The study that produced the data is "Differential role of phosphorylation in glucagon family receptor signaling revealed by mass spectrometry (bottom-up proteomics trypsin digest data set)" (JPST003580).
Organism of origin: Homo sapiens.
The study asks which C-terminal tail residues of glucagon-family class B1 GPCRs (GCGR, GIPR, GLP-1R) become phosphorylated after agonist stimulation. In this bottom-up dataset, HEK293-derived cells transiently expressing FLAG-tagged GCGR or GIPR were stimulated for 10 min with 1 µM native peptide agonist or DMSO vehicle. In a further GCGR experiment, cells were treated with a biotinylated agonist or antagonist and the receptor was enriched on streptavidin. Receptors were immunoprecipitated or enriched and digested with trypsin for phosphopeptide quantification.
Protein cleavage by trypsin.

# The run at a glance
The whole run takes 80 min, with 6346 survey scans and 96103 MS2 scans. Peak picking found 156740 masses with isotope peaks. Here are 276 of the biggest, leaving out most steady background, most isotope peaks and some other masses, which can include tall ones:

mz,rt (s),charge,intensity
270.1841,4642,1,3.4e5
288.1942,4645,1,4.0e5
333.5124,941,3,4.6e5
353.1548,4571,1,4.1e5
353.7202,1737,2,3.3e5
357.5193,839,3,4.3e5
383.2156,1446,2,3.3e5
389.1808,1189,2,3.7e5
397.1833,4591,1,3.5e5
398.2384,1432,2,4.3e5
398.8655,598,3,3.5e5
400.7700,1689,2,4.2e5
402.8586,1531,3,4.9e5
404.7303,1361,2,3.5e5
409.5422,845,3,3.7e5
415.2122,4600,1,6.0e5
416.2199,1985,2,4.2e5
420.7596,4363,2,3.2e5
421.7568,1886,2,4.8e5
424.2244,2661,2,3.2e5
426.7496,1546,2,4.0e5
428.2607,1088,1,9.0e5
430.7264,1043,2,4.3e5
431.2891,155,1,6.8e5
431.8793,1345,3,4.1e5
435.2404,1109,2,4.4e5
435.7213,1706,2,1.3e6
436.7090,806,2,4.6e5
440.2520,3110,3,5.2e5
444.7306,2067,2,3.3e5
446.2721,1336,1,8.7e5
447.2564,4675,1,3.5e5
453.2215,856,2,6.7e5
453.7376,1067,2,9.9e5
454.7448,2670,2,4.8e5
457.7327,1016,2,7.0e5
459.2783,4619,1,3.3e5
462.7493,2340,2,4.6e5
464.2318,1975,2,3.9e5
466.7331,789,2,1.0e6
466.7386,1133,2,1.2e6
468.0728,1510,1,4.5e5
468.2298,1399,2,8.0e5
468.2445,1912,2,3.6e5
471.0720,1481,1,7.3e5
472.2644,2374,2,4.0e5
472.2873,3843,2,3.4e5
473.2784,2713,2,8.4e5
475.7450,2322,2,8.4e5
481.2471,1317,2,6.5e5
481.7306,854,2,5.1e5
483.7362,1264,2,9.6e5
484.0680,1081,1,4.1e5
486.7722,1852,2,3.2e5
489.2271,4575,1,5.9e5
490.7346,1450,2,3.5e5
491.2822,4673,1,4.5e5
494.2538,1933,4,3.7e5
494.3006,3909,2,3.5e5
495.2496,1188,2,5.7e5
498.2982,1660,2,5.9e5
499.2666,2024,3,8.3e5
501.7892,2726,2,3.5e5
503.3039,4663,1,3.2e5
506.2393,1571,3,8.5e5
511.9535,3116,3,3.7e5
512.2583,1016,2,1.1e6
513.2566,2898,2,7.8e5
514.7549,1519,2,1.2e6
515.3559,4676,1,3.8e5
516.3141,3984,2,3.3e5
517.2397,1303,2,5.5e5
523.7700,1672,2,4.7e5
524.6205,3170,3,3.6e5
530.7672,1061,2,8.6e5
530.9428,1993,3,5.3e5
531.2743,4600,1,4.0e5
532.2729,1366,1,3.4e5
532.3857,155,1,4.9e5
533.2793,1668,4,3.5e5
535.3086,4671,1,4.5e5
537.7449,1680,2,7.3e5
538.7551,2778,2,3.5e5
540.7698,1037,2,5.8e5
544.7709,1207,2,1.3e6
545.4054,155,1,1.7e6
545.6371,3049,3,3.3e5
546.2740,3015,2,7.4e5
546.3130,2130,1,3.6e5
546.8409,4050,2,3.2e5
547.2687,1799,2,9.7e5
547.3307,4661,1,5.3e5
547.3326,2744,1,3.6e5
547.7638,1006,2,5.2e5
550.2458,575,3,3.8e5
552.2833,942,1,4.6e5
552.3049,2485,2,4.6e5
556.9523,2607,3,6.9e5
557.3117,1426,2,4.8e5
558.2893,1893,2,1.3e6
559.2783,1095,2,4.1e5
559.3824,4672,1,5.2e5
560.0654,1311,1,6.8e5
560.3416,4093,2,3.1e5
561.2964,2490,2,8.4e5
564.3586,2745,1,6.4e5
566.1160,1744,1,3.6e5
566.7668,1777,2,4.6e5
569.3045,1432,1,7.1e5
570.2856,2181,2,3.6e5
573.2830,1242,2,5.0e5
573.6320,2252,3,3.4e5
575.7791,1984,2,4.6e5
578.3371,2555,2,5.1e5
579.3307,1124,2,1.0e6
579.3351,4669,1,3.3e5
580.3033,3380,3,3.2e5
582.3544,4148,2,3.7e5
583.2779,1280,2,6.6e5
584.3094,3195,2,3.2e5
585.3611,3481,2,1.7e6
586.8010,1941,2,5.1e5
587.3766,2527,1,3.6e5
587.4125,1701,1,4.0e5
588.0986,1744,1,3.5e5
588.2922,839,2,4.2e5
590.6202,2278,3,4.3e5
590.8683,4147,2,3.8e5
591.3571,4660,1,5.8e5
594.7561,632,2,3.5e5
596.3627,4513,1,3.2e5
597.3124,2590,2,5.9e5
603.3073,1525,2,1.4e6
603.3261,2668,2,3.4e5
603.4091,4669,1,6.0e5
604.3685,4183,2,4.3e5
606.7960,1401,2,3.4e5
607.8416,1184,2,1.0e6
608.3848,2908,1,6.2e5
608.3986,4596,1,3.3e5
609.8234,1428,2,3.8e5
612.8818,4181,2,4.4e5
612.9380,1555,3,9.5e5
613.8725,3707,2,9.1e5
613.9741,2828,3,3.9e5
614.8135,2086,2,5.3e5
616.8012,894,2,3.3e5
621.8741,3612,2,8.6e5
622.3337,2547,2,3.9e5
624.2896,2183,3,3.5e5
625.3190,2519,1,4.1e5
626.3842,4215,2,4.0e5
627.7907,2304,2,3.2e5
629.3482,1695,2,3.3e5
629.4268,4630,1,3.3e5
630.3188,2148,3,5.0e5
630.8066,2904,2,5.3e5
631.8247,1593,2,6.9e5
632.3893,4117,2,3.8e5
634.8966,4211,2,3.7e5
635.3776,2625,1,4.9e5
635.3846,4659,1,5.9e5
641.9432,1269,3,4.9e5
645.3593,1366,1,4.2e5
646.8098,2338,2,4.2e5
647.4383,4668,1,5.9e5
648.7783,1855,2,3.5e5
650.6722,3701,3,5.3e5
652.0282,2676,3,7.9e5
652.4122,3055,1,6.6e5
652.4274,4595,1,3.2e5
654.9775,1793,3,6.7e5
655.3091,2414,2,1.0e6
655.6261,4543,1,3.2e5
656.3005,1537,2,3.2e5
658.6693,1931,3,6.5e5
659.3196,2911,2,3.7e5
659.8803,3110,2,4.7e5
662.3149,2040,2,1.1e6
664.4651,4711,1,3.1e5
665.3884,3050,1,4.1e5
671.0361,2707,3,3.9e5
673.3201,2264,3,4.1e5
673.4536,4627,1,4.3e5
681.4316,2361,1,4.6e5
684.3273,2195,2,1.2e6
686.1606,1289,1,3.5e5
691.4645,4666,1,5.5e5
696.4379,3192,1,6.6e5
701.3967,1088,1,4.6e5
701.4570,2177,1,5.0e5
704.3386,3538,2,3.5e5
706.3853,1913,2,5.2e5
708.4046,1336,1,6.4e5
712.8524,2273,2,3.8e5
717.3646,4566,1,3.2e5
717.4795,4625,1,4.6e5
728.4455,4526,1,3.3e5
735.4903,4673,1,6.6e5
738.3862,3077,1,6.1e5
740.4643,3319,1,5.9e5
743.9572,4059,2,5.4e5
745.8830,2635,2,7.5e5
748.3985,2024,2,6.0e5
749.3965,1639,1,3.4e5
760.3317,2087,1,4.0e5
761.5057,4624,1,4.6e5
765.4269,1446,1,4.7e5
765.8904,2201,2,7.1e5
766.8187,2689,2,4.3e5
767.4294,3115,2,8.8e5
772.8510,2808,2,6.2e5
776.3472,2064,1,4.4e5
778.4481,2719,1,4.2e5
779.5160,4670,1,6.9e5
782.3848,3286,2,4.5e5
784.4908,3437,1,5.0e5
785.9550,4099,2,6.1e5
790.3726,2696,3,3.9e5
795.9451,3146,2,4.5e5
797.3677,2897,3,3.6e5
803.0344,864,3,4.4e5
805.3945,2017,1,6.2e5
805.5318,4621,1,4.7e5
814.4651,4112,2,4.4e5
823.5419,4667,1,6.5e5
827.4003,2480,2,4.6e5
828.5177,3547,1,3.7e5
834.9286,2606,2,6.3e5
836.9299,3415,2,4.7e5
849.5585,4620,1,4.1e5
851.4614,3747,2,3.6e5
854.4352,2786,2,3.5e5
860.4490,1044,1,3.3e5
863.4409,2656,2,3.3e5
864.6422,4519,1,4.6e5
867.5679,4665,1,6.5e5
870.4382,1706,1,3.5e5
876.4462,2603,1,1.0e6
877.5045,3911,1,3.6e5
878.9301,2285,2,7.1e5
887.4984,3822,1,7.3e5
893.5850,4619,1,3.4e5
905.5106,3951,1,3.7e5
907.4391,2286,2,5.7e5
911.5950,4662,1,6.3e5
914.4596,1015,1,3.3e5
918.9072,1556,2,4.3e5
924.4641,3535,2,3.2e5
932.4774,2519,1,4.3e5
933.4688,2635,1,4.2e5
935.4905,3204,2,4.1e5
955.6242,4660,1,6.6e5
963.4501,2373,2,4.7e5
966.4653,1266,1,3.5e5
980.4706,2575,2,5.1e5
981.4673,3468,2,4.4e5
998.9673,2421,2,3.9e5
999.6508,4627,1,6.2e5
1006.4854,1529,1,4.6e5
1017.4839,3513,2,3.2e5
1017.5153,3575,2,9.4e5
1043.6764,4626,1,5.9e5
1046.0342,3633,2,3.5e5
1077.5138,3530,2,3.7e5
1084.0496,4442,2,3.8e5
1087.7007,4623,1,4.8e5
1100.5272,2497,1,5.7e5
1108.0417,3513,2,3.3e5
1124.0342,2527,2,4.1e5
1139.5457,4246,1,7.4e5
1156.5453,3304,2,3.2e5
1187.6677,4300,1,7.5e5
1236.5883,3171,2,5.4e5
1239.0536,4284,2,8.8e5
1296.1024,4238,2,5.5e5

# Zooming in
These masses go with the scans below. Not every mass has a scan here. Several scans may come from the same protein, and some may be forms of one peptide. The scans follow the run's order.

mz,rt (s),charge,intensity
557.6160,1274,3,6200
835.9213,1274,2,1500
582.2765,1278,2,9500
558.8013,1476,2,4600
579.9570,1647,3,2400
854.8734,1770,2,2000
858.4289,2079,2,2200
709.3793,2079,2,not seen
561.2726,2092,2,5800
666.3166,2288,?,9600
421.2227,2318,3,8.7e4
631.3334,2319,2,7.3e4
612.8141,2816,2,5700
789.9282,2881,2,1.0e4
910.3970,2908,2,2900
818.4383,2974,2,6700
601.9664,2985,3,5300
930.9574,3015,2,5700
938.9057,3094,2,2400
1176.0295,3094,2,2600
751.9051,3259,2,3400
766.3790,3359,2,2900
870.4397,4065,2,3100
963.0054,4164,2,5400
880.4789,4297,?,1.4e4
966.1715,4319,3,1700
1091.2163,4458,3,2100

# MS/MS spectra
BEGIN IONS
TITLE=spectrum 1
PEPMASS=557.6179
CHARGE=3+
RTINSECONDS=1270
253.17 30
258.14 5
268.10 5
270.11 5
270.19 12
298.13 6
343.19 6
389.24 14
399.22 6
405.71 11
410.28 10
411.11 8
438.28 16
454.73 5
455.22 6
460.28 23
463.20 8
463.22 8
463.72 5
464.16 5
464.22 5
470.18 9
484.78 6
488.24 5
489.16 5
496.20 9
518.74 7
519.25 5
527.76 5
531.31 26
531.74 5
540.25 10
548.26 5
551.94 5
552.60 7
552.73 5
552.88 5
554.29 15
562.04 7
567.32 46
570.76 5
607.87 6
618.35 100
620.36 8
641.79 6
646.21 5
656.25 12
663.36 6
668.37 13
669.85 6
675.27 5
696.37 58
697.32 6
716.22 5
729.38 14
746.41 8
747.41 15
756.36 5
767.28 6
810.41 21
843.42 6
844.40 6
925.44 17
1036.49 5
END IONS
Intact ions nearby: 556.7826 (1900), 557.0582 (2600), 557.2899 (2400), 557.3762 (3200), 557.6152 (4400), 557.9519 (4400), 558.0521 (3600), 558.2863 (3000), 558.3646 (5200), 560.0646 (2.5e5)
Candidates, best first:
1. LRPAEENDQSAALEK (99%)
From: Exportin-T (XPOT, O43592)
Marked peaks:
389.24  y3
460.28  y4
531.31  y5
618.35  y6
746.41  y7
488.24  y9^2
270.19  b2
438.28  b4
567.32  b5
696.37  b6
810.41  b7
405.71  b7^2
925.44  b8
463.22  b8^2
570.76  b10^2
641.79  b12^2
258.14  y2-H2O
729.38  y7-NH3
843.42  y8-H2O
844.40  y8-NH3
253.17  b2-NH3
1036.49  b9-NH3
518.74  b9-NH3^2
410.28  a4
668.37  a6
551.94  p-NH3^3
656.25  int. PAEEND

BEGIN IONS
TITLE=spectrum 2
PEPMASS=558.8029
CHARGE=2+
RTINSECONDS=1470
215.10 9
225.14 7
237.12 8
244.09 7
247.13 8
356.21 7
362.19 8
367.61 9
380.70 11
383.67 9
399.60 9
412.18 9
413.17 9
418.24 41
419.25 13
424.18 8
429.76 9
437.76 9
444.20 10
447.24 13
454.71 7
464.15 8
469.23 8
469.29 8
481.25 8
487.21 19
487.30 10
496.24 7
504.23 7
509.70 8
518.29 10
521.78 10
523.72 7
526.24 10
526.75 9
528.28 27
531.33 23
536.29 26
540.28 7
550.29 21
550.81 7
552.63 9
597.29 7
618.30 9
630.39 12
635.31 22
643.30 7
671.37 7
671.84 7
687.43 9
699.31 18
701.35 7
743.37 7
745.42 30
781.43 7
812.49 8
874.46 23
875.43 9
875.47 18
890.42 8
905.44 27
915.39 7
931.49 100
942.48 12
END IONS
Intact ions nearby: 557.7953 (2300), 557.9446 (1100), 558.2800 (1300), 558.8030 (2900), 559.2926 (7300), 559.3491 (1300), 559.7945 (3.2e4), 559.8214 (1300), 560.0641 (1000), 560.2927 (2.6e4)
Candidates, best first:
1. (+57.02)-KGEDVLGSVR (85%)
From: Methionine--tRNA ligase, cytoplasmic (MARS1, P56192)
Marked peaks:
418.24  y4
531.33  y5
630.39  y6
745.42  y7
874.46  y8
931.49  y9
487.21  b4
942.48  b9
225.14  b2-H2O
550.29  p-NH3^2

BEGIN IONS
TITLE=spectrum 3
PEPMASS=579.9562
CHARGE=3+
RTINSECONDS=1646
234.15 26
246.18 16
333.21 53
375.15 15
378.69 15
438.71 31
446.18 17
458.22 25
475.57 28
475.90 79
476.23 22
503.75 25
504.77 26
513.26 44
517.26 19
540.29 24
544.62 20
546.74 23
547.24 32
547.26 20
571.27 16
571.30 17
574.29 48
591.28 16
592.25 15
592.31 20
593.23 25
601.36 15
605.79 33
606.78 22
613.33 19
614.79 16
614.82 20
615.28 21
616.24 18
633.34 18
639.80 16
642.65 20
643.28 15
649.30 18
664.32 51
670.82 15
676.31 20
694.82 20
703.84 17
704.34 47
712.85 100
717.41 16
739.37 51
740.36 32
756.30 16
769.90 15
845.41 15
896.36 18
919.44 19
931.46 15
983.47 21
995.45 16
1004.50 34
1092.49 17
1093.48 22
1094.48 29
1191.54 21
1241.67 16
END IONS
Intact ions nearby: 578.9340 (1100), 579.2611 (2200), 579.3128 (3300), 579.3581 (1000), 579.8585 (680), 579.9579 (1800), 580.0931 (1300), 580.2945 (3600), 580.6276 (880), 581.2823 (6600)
Candidates, best first:
1. EALPVSHGAHFSGDVSK (99%)
From: Exportin-T (XPOT, O43592)
Marked peaks:
234.15  y2
333.21  y3
739.37  y7
438.71  y8^2
571.27  y11^2
614.79  y12^2
664.32  y13^2
712.85  y14^2
475.57  y14^3
513.26  y15^3
605.79  y12-H2O^2
703.84  y14-H2O^2
704.34  y14-NH3^2
574.29  p-NH3^3

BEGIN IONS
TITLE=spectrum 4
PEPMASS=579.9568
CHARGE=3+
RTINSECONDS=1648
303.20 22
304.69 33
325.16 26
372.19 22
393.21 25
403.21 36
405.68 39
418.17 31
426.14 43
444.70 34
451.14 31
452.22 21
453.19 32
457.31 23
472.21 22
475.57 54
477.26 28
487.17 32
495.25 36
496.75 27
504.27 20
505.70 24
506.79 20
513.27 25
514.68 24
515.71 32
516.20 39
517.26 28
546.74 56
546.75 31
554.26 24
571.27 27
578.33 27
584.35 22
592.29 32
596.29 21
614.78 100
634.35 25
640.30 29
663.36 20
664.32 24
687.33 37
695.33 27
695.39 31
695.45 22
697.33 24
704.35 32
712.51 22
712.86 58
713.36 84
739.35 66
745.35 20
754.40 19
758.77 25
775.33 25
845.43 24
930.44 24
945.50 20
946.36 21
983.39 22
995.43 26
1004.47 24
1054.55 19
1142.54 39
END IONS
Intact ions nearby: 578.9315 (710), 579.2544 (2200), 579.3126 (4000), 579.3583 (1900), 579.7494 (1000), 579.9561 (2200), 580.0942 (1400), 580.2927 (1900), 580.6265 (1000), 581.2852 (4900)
Same precursor as scan 3 and at about the same time. Recurring here: that scan's y7, y11^2, y12^2 and y13^2.
Candidates, best first:
1. EALPVSHGAHFSGDVSK (90%)
From: Exportin-T (XPOT, O43592)
Marked peaks:
592.29  y6
739.35  y7
1004.47  y10
571.27  y11^2
614.78  y12^2
664.32  y13^2
393.21  b4-H2O

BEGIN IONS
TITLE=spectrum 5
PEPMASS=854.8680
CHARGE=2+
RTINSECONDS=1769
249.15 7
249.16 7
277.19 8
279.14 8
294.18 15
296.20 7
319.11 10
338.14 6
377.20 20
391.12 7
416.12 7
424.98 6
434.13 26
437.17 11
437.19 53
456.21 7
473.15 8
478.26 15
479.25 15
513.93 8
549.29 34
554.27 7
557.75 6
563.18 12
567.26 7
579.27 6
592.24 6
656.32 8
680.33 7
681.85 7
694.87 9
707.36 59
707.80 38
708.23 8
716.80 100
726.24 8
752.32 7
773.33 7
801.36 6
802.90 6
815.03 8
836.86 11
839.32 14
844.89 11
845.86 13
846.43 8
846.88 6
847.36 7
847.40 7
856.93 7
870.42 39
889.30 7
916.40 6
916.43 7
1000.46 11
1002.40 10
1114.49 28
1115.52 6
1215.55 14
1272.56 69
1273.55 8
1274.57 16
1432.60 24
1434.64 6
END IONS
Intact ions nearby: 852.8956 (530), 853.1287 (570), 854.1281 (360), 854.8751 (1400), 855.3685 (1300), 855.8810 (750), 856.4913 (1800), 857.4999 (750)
Candidates, best first:
1. YLC(+57.02)GTDEYGTATETK (99%)
From: Methionine--tRNA ligase, cytoplasmic (MARS1, P56192)
Marked peaks:
377.20  y3
478.26  y4
549.29  y5
707.36  y7
870.42  y8
1114.49  y10
557.75  y10^2
1215.55  y11
1272.56  y12
1432.60  y13
716.80  y13^2
773.33  y14^2
437.19  b3
839.32  b7
1002.40  b8
707.80  y13-H2O^2
249.16  a2
845.86  p-H2O^2
319.11  int. C(+57.02)GT

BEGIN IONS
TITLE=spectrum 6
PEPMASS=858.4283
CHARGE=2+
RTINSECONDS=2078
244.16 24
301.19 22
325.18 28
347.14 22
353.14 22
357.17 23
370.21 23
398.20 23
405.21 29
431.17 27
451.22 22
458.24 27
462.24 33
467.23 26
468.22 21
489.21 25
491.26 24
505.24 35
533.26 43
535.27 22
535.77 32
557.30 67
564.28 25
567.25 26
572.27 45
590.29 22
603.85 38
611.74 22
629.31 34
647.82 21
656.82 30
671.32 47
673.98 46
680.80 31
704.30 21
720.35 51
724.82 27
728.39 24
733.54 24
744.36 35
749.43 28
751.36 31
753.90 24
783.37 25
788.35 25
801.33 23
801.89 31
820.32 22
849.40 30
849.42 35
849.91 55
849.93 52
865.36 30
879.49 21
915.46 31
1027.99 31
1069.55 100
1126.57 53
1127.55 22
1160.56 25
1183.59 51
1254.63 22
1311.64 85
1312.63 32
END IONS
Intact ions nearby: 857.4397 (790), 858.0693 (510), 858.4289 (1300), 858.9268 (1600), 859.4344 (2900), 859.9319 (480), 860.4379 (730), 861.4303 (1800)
Candidates, best first:
1. LYQGAGGPGPGGFGAQGPK (99%)
From: Heat shock 70 kDa protein 1A (HSPA1A, P0DMV8)
Marked peaks:
244.16  y2
301.19  y3
557.30  y6
915.46  y10
458.24  y10^2
1069.55  y12
535.27  y12^2
1126.57  y13
1183.59  y14
1254.63  y15
1311.64  y16
720.35  y17^2
801.89  y18^2
405.21  b3
462.24  b4
533.26  b5
590.29  b6
744.36  b8
647.82  y16-NH3^2
629.31  b7-H2O
783.37  b9-H2O
849.42  p-H2O^2
849.91  p-NH3^2

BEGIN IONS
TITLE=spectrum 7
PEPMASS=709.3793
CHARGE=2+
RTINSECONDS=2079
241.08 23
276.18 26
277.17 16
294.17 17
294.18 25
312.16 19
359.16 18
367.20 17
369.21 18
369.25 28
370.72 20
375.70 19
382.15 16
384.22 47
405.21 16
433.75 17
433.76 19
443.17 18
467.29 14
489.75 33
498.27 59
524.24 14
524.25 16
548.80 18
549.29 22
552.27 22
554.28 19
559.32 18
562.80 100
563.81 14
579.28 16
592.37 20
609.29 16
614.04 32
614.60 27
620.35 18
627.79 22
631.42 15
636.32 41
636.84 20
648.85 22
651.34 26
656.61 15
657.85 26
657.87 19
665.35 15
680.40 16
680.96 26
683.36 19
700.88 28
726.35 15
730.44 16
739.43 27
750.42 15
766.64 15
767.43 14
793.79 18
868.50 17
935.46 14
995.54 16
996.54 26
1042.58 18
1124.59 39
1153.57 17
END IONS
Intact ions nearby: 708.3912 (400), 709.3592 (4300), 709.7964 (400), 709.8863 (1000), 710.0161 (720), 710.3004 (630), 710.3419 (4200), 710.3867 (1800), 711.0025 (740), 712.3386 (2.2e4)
Candidates, best first:
1. RLVNHFVEEFK (99%)
From: Heat shock 70 kDa protein 1A (HSPA1A, P0DMV8)
Marked peaks:
294.18  y2
552.27  y4
651.34  y5
935.46  y7
369.25  b3
767.43  b6
384.22  b6^2
995.54  b8
498.27  b8^2
1124.59  b9
562.80  b9^2
636.32  b10^2
405.21  y3-H2O
375.70  b6-NH3^2
489.75  b8-NH3^2
554.28  b9-NH3^2
739.43  a6
700.88  p-NH3^2

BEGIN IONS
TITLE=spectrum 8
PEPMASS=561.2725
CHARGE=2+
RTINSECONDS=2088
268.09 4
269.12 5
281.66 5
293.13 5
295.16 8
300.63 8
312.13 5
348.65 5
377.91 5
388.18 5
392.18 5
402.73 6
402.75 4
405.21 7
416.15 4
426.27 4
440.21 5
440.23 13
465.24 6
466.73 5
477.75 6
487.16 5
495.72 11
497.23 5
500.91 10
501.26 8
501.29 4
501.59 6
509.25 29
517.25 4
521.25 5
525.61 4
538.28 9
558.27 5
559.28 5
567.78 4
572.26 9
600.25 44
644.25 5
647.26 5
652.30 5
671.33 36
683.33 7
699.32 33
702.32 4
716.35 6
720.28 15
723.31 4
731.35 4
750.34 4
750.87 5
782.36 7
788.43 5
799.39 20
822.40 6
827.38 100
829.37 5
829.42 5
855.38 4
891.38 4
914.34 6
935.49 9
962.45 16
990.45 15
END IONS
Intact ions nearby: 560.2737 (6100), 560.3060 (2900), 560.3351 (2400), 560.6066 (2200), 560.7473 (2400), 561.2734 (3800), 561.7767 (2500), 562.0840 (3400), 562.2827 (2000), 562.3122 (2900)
Candidates, best first:
1. RGPEC(+57.02)VQYL (95%)
From: Exportin-T (XPOT, O43592)
Marked peaks:
295.16  y2
440.23  b4
600.25  b5
300.63  b5^2
699.32  b6
827.38  b7
990.45  b8
495.72  b8^2
405.21  y3-H2O
891.38  y7-NH3
572.26  a5
671.33  a6
799.39  a7
962.45  a8

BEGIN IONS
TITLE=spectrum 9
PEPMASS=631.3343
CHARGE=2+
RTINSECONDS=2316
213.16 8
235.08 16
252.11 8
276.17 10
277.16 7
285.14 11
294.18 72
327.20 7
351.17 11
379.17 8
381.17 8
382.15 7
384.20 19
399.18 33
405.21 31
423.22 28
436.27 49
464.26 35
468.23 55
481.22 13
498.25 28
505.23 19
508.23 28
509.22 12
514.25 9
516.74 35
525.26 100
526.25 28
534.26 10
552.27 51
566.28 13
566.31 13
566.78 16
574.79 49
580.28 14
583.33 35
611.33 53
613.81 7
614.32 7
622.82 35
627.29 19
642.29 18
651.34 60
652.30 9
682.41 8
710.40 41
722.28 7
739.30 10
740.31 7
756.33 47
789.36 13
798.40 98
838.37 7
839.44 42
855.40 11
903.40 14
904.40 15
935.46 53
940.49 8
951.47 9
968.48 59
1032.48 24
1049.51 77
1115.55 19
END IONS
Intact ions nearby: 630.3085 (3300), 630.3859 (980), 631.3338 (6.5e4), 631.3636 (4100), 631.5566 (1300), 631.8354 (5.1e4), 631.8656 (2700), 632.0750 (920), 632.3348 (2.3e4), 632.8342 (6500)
Relative to scan 7, the neutral mass is about 156.09 Da lighter. Shared peaks include that scan's y2, y4, y5 and y7. Moved by the same mass: scan 7's b3 to 213.16 (b2 here), b6 to 611.33 (b5 here), b8 to 839.44 (b7 here), b9 to 968.48 (b8 here).
Candidates, best first:
1. LVNHFVEEFK (99%)
From: Heat shock 70 kDa protein 1A (HSPA1A, P0DMV8)
Marked peaks:
294.18  y2
423.22  y3
552.27  y4
651.34  y5
798.40  y6
935.46  y7
468.23  y7^2
1049.51  y8
525.26  y8^2
574.79  y9^2
213.16  b2
327.20  b3
464.26  b4
611.33  b5
710.40  b6
839.44  b7
968.48  b8
1115.55  b9
277.16  y2-NH3
405.21  y3-H2O
534.26  y4-H2O
1032.48  y8-NH3
516.74  y8-NH3^2
566.28  y9-NH3^2
436.27  a4
583.33  a5
940.49  a8
622.82  p-NH3^2
252.11  int. NH
285.14  int. HF
351.17  int. VNH
384.20  int. HFV
399.18  int. NHF
498.25  int. VNHF
566.78  y9-NH3^2 13C

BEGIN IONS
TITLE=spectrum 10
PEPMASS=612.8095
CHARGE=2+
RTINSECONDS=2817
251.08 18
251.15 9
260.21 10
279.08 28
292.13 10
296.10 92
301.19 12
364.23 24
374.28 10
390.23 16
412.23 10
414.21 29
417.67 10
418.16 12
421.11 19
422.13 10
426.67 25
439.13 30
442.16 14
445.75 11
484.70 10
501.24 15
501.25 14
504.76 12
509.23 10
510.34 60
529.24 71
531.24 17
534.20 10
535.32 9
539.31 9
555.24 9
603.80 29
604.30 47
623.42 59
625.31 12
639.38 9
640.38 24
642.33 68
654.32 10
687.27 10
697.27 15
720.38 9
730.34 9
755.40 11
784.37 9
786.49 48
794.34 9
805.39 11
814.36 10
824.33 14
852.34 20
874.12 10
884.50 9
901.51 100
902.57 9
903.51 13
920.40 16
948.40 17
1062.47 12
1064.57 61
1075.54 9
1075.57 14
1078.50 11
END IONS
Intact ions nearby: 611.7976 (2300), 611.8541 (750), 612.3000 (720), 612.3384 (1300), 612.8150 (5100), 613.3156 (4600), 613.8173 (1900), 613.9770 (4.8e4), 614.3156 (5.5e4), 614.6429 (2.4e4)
Candidates, best first:
1. C(+57.02)YDYLHILK (99%)
From: Exportin-T (XPOT, O43592)
Marked peaks:
510.34  y4
623.42  y5
786.49  y6
901.51  y7
1064.57  y8
439.13  b3
852.34  b6
426.67  b6^2
1078.50  b8
884.50  y7-NH3
421.11  b3-H2O
697.27  b5-H2O
417.67  b6-H2O^2
296.10  a2
824.33  a6
603.80  p-H2O^2
604.30  p-NH3^2
251.15  int. LH
364.23  int. LHI
414.21  int. YLH
442.16  int. YDY
529.24  int. DYLH
555.24  int. YDYL

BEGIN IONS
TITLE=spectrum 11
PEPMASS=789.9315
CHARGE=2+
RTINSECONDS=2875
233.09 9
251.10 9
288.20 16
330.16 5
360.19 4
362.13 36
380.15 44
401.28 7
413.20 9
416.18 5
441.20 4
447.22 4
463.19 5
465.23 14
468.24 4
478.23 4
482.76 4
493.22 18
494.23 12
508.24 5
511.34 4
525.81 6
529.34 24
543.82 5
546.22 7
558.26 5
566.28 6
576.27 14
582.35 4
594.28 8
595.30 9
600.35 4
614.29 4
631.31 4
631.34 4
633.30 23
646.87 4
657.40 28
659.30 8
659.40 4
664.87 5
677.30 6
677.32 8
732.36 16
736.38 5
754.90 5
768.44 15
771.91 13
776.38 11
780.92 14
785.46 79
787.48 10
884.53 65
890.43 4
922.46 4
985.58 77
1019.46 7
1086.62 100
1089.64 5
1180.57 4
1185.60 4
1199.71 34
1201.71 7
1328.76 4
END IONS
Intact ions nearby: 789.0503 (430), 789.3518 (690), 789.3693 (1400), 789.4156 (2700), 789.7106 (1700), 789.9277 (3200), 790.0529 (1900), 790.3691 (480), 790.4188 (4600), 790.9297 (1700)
Candidates, best first:
1. YSELTTVQQQLIR (99%)
From: Exportin-T (XPOT, O43592)
Marked peaks:
288.20  y2
401.28  y3
529.34  y4
657.40  y5
785.46  y6
884.53  y7
985.58  y8
1086.62  y9
543.82  y9^2
1199.71  y10
600.35  y10^2
1328.76  y11
664.87  y11^2
251.10  b2
380.15  b3
493.22  b4
594.28  b5
922.46  b8
511.34  y4-H2O
768.44  y6-NH3
233.09  b2-H2O
362.13  b3-H2O
576.27  b5-H2O
677.32  b6-H2O
776.38  b7-H2O
465.23  a4
566.28  a5
780.92  p-H2O^2
330.16  int. SEL

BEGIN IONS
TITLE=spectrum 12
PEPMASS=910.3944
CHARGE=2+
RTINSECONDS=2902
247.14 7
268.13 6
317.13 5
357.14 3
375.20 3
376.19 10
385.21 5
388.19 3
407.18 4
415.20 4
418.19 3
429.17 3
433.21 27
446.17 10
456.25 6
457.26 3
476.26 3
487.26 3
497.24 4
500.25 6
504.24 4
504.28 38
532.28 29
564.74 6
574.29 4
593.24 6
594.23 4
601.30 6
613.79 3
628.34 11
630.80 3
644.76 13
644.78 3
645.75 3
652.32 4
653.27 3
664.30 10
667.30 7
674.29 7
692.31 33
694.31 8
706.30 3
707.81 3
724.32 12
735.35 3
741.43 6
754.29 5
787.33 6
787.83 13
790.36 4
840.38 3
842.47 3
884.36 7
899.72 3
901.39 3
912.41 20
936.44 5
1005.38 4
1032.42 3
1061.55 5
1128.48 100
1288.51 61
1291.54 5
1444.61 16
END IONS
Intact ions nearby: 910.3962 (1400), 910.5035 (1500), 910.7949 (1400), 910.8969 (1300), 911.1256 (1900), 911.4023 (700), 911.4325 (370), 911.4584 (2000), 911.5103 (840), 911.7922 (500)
Candidates, best first:
1. FVEGVC(+57.02)PFC(+57.02)GYEEAR (99%)
From: Methionine--tRNA ligase, cytoplasmic (MARS1, P56192)
Marked peaks:
375.20  y3
504.24  y4
667.30  y5
724.32  y6
884.36  y7
1128.48  y9
564.74  y9^2
1288.51  y10
644.76  y10^2
1444.61  y12
787.33  y13^2
247.14  b2
376.19  b3
433.21  b4
532.28  b5
692.31  b6
936.44  b8
415.20  b4-H2O
674.29  b6-H2O
504.28  a5
901.39  p-H2O^2
317.13  int. GVC(+57.02)
446.17  int. EGVC(+57.02)
754.29  int. PFC(+57.02)GYE

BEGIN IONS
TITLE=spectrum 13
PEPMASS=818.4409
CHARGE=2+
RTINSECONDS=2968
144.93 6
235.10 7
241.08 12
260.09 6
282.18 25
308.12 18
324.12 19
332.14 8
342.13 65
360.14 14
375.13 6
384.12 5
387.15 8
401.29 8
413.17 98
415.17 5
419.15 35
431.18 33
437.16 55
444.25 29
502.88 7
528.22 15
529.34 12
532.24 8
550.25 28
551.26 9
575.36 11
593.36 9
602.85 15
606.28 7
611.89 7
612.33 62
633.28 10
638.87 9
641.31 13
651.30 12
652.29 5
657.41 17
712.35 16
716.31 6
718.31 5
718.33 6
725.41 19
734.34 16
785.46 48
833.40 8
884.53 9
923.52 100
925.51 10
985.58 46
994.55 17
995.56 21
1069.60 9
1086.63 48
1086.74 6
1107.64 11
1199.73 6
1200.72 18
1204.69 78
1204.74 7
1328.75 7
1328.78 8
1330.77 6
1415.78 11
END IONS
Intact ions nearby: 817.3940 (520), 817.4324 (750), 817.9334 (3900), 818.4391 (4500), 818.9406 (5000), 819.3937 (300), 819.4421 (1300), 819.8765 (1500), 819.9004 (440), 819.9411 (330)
Compared with scan 11, the neutral mass is about 57.02 Da heavier. Shared peaks include that scan's y4, y5, y6, y7, y8, y9, y10 and y11. Moved by the same mass: scan 11's b2 to 308.12, b3 to 437.16, b4 to 550.25, b5 to 651.30.
Candidates, best first:
1. (+57.02)-YSELTTVQQQLIR (85%)
From: Exportin-T (XPOT, O43592)
Marked peaks:
401.29  y3
529.34  y4
657.41  y5
785.46  y6
884.53  y7
985.58  y8
1086.63  y9
1199.73  y10
1328.75  y11
1415.78  y12
308.12  b2
437.16  b3
550.25  b4
651.30  b5
1069.60  y9-NH3
419.15  b3-H2O
532.24  b4-H2O
633.28  b5-H2O
734.34  b6-H2O
833.40  b7-H2O

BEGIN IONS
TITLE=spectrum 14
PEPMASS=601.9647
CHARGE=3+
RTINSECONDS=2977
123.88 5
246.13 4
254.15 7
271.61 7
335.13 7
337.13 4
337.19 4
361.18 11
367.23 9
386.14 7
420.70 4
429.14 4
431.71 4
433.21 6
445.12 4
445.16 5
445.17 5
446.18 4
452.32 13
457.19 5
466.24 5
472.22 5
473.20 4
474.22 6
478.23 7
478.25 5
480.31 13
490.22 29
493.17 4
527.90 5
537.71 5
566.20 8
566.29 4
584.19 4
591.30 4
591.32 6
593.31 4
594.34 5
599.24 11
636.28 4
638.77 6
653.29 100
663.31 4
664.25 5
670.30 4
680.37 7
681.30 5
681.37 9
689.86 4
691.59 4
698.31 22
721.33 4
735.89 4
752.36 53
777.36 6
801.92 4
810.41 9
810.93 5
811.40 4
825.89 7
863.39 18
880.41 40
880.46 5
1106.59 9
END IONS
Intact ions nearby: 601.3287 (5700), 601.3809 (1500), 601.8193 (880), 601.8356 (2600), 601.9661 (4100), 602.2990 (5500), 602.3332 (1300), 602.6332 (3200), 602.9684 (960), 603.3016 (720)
Candidates, best first:
1. SDNQPGVLIQVYEGER (99%)
From: Heat shock 70 kDa protein 1A (HSPA1A, P0DMV8) (or a close relative)
Marked peaks:
361.18  y3
490.22  y4
653.29  y5
752.36  y6
880.41  y7
1106.59  y9
680.37  y12^2
445.17  b4
599.24  b6
698.31  b7
811.40  b8
472.22  y4-H2O
473.20  y4-NH3
863.39  y7-NH3
431.71  y7-H2O^2
735.89  y13-NH3^2
681.30  b7-NH3
367.23  int. PGVL
480.31  int. PGVLI

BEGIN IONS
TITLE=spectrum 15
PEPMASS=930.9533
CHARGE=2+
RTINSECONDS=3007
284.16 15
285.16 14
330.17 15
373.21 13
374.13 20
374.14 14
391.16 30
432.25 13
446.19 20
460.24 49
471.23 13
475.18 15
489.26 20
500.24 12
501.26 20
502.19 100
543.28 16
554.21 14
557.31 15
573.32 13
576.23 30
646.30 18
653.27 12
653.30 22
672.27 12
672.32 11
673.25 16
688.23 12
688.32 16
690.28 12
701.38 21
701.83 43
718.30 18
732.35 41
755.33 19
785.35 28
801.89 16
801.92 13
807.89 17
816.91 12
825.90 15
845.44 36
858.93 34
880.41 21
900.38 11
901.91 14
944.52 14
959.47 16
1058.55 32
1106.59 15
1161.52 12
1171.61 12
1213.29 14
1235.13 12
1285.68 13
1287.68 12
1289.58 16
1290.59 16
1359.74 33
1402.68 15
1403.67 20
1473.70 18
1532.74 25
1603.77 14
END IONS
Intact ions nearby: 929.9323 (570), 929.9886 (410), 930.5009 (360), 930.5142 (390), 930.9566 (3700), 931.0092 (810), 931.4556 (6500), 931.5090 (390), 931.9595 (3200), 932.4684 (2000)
Candidates, best first:
1. EVTDMNLNVINEGGIDK (99%)
From: Protein Niban 2 (NIBAN2, Q96TA1)
Marked peaks:
432.25  y4
489.26  y5
732.35  y7
845.44  y8
944.52  y9
1058.55  y10
1285.68  y12
816.91  y15^2
330.17  b3
576.23  b5
690.28  b6
807.89  y15-H2O^2
672.27  b6-H2O
673.25  b6-NH3
785.35  b7-H2O
900.38  b8-NH3

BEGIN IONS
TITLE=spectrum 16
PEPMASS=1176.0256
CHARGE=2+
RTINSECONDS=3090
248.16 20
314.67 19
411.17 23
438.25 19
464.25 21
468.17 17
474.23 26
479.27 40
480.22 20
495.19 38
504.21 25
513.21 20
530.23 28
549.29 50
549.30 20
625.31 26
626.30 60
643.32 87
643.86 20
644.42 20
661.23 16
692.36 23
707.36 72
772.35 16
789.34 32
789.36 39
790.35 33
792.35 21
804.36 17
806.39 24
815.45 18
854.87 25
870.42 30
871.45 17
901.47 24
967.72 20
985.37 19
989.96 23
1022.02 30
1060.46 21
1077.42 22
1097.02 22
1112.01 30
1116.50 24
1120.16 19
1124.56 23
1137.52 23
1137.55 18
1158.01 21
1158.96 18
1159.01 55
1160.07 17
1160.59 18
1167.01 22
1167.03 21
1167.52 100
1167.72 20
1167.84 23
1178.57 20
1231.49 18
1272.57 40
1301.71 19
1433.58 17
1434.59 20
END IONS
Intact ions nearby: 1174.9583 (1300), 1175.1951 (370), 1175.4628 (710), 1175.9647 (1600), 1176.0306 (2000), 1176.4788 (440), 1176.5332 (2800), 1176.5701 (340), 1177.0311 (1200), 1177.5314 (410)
Against scan 5, the neutral mass is about 642.32 Da heavier. Shared peaks include that scan's y5, y7, y8 and y12.
Candidates, best first:
1. QWNTLYLC(+57.02)GTDEYGTATETK (90%)
From: Methionine--tRNA ligase, cytoplasmic (MARS1, P56192)
Marked peaks:
549.29  y5
707.36  y7
870.42  y8
1272.57  y12
854.87  y15^2
1112.01  y19^2
530.23  b4
643.32  b5
806.39  b6
411.17  b3-H2O
513.21  b4-NH3
625.31  b5-H2O
626.30  b5-NH3
789.36  b6-NH3
901.47  b7-H2O
1167.03  p-H2O^2
1167.52  p-NH3^2

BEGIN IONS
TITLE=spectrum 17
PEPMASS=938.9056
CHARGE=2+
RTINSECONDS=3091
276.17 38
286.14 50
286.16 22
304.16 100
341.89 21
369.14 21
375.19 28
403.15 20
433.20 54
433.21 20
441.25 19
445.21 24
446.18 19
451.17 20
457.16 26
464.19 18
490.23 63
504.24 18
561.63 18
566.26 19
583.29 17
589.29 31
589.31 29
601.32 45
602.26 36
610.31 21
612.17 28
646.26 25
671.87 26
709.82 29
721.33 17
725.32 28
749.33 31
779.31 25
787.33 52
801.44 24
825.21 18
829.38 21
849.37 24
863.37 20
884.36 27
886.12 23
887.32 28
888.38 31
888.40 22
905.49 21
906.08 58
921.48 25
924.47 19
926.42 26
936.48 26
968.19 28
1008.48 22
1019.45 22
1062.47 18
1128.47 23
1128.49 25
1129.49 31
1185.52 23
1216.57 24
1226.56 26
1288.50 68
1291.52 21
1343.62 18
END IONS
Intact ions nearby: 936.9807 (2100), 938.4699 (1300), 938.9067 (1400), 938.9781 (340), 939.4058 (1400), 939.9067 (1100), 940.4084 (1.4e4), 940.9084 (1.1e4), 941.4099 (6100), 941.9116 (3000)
Against scan 12, this peptide measures about 57.02 Da heavier. Shared peaks include scan 12's y3, y4, y7, y9, y10 and y13^2. Shifted by that mass: scan 12's b2 to 304.16, b3 to 433.21, b4 to 490.23, b5 to 589.29, b6 to 749.33.
Candidates, best first:
1. (+57.02)-FVEGVC(+57.02)PFC(+57.02)GYEEAR (75%)
From: Methionine--tRNA ligase, cytoplasmic (MARS1, P56192), if the peptide is right
Marked peaks:
375.19  y3
504.24  y4
884.36  y7
1128.47  y9
1288.50  y10
787.33  y13^2
304.16  b2
433.21  b3
490.23  b4
589.29  b5
749.33  b6
286.16  b2-H2O
276.17  a2
286.14  int. VEG

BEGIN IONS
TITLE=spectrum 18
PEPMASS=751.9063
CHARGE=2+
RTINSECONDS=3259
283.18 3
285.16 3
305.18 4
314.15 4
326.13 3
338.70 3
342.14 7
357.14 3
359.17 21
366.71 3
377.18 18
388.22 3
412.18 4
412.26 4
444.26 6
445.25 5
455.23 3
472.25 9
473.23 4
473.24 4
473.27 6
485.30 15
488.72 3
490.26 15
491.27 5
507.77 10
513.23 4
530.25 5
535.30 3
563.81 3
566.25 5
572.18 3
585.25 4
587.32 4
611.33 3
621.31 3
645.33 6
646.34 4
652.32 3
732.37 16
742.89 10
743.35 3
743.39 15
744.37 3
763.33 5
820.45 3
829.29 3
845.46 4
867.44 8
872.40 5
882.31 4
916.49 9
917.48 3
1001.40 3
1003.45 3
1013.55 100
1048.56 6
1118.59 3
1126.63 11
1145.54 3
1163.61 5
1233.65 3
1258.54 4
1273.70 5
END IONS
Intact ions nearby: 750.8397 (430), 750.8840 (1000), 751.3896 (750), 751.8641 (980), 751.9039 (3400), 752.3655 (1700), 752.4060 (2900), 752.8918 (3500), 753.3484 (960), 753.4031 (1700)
Candidates, best first:
1. QTFLPALSC(+57.02)PLQK (99%)
From: Exportin-T (XPOT, O43592)
Marked peaks:
485.30  y4
645.33  y5
732.37  y6
845.46  y7
916.49  y8
1013.55  y9
1126.63  y10
563.81  y10^2
1273.70  y11
377.18  b3
490.26  b4
587.32  b5
359.17  b3-H2O
472.25  b4-H2O
473.24  b4-NH3
742.89  p-H2O^2
743.39  p-NH3^2

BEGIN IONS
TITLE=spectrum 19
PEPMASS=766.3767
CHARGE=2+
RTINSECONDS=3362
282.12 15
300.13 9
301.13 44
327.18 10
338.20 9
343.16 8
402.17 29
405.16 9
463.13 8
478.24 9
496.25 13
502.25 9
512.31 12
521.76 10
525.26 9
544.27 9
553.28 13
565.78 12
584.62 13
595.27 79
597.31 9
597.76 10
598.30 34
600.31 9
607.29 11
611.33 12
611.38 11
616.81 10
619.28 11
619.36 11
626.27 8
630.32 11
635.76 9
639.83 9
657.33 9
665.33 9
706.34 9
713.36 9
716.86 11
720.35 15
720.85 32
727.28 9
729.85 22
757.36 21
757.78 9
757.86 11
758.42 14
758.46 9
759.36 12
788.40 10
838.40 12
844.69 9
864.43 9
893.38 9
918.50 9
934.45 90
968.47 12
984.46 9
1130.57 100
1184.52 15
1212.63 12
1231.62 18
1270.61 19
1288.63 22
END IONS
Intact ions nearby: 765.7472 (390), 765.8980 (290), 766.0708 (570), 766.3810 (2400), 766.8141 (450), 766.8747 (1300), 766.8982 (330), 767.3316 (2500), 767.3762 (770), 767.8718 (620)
Candidates, best first:
1. (+57.02)-WGTPVPLEGFEDK (90%)
From: Methionine--tRNA ligase, cytoplasmic (MARS1, P56192)
Marked peaks:
595.27  y5
934.45  y8
1130.57  y10
565.78  y10^2
1231.62  y11
1288.63  y12
301.13  b2
402.17  b3
598.30  b5
1270.61  b11
757.36  p-H2O^2
757.86  p-NH3^2
544.27  int. PLEGF

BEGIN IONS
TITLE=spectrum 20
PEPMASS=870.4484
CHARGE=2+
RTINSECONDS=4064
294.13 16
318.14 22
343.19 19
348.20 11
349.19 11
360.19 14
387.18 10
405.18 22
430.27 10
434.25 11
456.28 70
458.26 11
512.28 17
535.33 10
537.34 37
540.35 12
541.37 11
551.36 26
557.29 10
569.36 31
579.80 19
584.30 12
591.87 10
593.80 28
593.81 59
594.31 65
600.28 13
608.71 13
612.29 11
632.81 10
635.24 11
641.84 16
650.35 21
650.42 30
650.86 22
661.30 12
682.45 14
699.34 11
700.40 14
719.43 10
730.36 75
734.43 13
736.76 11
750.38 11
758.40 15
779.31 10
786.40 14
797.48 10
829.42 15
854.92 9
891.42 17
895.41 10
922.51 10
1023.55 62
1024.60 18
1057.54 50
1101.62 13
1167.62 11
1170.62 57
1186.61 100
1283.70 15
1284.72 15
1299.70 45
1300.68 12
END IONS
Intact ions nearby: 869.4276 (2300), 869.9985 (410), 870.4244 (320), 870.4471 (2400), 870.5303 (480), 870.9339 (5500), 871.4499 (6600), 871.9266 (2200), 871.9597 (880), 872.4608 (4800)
Candidates, best first:
1. VPVLQLDSGNYLFSTS (90%)
From: Methionine--tRNA ligase, cytoplasmic (MARS1, P56192)
Marked peaks:
294.13  y3
537.34  b5
650.42  b6
1023.55  b10
1186.61  b11
1299.70  b12
699.34  y6-H2O
551.36  int. PVLQL

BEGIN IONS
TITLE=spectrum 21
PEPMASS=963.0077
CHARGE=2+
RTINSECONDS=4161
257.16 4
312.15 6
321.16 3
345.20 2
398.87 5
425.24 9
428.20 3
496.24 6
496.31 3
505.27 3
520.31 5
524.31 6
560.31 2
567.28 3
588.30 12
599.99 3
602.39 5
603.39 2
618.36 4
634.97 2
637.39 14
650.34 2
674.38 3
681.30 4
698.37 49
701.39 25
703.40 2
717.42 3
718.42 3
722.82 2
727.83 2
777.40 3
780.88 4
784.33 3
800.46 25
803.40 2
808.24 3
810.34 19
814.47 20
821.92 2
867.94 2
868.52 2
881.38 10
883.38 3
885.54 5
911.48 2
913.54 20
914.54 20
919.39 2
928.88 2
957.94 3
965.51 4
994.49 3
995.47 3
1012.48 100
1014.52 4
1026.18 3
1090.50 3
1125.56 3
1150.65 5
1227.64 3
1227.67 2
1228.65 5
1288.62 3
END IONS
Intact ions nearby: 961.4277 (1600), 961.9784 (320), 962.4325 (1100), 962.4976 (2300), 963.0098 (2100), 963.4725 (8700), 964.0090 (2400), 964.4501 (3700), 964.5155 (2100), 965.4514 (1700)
Candidates, best first:
1. IVPVDIYIPGC(+57.02)PPTAEAL (90%)
From: NADH dehydrogenase [ubiquinone] iron-sulfur protein 7, mitochondrial (NDUFS7, O75251)
Marked peaks:
698.37  y7
1012.48  y10
1125.56  y11
1288.62  y12
524.31  b5
637.39  b6
800.46  b7
913.54  b8
1227.64  b11
312.15  int. PVD
425.24  int. PVDI
428.20  int. IPGC(+57.02)
496.24  int. PPTAE
505.27  int. DIYI
567.28  int. PPTAEA
588.30  int. PVDIY
701.39  int. PVDIYI
914.54  b8 13C
1228.65  b11 13C

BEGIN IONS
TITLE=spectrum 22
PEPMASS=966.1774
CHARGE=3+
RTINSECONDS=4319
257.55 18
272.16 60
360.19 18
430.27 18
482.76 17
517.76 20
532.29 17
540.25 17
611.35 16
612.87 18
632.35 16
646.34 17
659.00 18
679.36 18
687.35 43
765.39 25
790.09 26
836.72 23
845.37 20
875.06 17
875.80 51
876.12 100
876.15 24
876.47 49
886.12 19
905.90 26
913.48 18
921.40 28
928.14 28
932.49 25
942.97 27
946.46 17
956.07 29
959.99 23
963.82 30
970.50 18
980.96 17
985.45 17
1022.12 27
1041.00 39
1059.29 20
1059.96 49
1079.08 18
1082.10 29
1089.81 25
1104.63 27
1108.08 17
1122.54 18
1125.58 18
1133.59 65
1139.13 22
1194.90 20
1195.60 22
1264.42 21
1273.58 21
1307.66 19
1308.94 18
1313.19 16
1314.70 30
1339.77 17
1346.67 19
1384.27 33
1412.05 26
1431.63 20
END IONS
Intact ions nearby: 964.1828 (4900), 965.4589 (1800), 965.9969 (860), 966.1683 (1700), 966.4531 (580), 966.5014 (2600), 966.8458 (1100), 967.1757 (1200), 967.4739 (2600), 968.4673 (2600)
Candidates, best first: not identified

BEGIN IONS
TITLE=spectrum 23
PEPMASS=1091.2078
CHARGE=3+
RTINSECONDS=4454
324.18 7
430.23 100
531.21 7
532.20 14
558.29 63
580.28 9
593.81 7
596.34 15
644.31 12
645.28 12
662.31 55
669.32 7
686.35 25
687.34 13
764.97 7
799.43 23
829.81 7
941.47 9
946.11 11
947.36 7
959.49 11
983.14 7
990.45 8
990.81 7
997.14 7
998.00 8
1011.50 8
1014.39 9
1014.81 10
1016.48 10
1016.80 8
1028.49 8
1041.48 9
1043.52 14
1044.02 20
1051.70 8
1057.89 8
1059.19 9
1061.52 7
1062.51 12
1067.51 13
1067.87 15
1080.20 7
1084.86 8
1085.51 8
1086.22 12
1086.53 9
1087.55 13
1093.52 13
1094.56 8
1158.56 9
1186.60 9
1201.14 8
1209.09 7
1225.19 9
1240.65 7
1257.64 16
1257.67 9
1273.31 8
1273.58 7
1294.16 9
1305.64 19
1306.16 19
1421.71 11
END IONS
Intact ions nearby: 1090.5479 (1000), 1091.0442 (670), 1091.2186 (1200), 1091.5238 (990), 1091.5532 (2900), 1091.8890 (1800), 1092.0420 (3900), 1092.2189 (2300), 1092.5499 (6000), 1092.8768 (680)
Candidates, best first:
1. QQEYLPSLQVAPEIIQEFC(+57.02)QALQQPDAK (90%)
From: Exportin-T (XPOT, O43592)
Marked peaks:
430.23  y4
558.29  y5
686.35  y6
799.43  y7
1158.56  y10
1305.64  y11
1043.52  y18^2
662.31  b5
959.49  b8
1087.55  b9
1186.60  b10
1257.64  b11
669.32  y6-NH3
531.21  b4-H2O
532.20  b4-NH3
644.31  b5-H2O
645.28  b5-NH3
941.47  b8-H2O
1044.02  y18^2 13C

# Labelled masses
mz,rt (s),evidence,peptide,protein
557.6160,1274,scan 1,LRPAEENDQSAALEK,XPOT
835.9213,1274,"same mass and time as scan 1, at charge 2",LRPAEENDQSAALEK,XPOT
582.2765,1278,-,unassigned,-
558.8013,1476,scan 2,(+57.02)-KGEDVLGSVR,MARS1
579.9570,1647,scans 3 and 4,EALPVSHGAHFSGDVSK,XPOT
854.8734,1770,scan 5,YLC(+57.02)GTDEYGTATETK,MARS1
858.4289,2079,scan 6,LYQGAGGPGPGGFGAQGPK,HSPA1A
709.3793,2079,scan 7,RLVNHFVEEFK,HSPA1A
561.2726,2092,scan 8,RGPEC(+57.02)VQYL,XPOT
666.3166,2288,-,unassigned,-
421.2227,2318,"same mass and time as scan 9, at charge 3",LVNHFVEEFK,HSPA1A
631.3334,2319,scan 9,LVNHFVEEFK,HSPA1A
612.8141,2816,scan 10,C(+57.02)YDYLHILK,XPOT
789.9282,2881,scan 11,YSELTTVQQQLIR,XPOT
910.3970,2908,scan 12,FVEGVC(+57.02)PFC(+57.02)GYEEAR,MARS1
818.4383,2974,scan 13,(+57.02)-YSELTTVQQQLIR,XPOT
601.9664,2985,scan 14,SDNQPGVLIQVYEGER,HSPA1A (or a close relative)
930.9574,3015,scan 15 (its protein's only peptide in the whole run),EVTDMNLNVINEGGIDK,NIBAN2 (rests on one peptide)
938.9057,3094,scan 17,(+57.02)-FVEGVC(+57.02)PFC(+57.02)GYEEAR (uncertain),"MARS1, if the peptide is right"
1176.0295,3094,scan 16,QWNTLYLC(+57.02)GTDEYGTATETK,MARS1
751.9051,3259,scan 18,QTFLPALSC(+57.02)PLQK,XPOT
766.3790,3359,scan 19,(+57.02)-WGTPVPLEGFEDK,MARS1
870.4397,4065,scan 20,VPVLQLDSGNYLFSTS,MARS1
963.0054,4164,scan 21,IVPVDIYIPGC(+57.02)PPTAEAL,NDUFS7
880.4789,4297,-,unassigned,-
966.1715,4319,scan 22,unassigned,-
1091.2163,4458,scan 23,QQEYLPSLQVAPEIIQEFC(+57.02)QALQQPDAK,XPOT

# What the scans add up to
- Scans 1, 3, 4, 8, 10, 11, 13, 18 and 23: 7 peptides of Exportin-T (XPOT, O43592). These scans cover residues 68-80, 351-359, 458-474, 685-697, 777-791 and 911-947 of its 962 residues.
- Scans 2, 5, 12, 16, 19 and 20: 6 peptides of Methionine--tRNA ligase, cytoplasmic (MARS1, P56192). These scans cover residues 48-63, 109-118, 302-321, 400-414 and 501-513 of its 900 residues. Scan 17 may belong here too.
- Scans 6, 7, 9 and 14: 4 peptides of Heat shock 70 kDa protein 1A (HSPA1A, P0DMV8). These scans cover residues 236-246, 432-447 and 610-628 of its 641 residues. 1 of the peptides could also come from a close relative.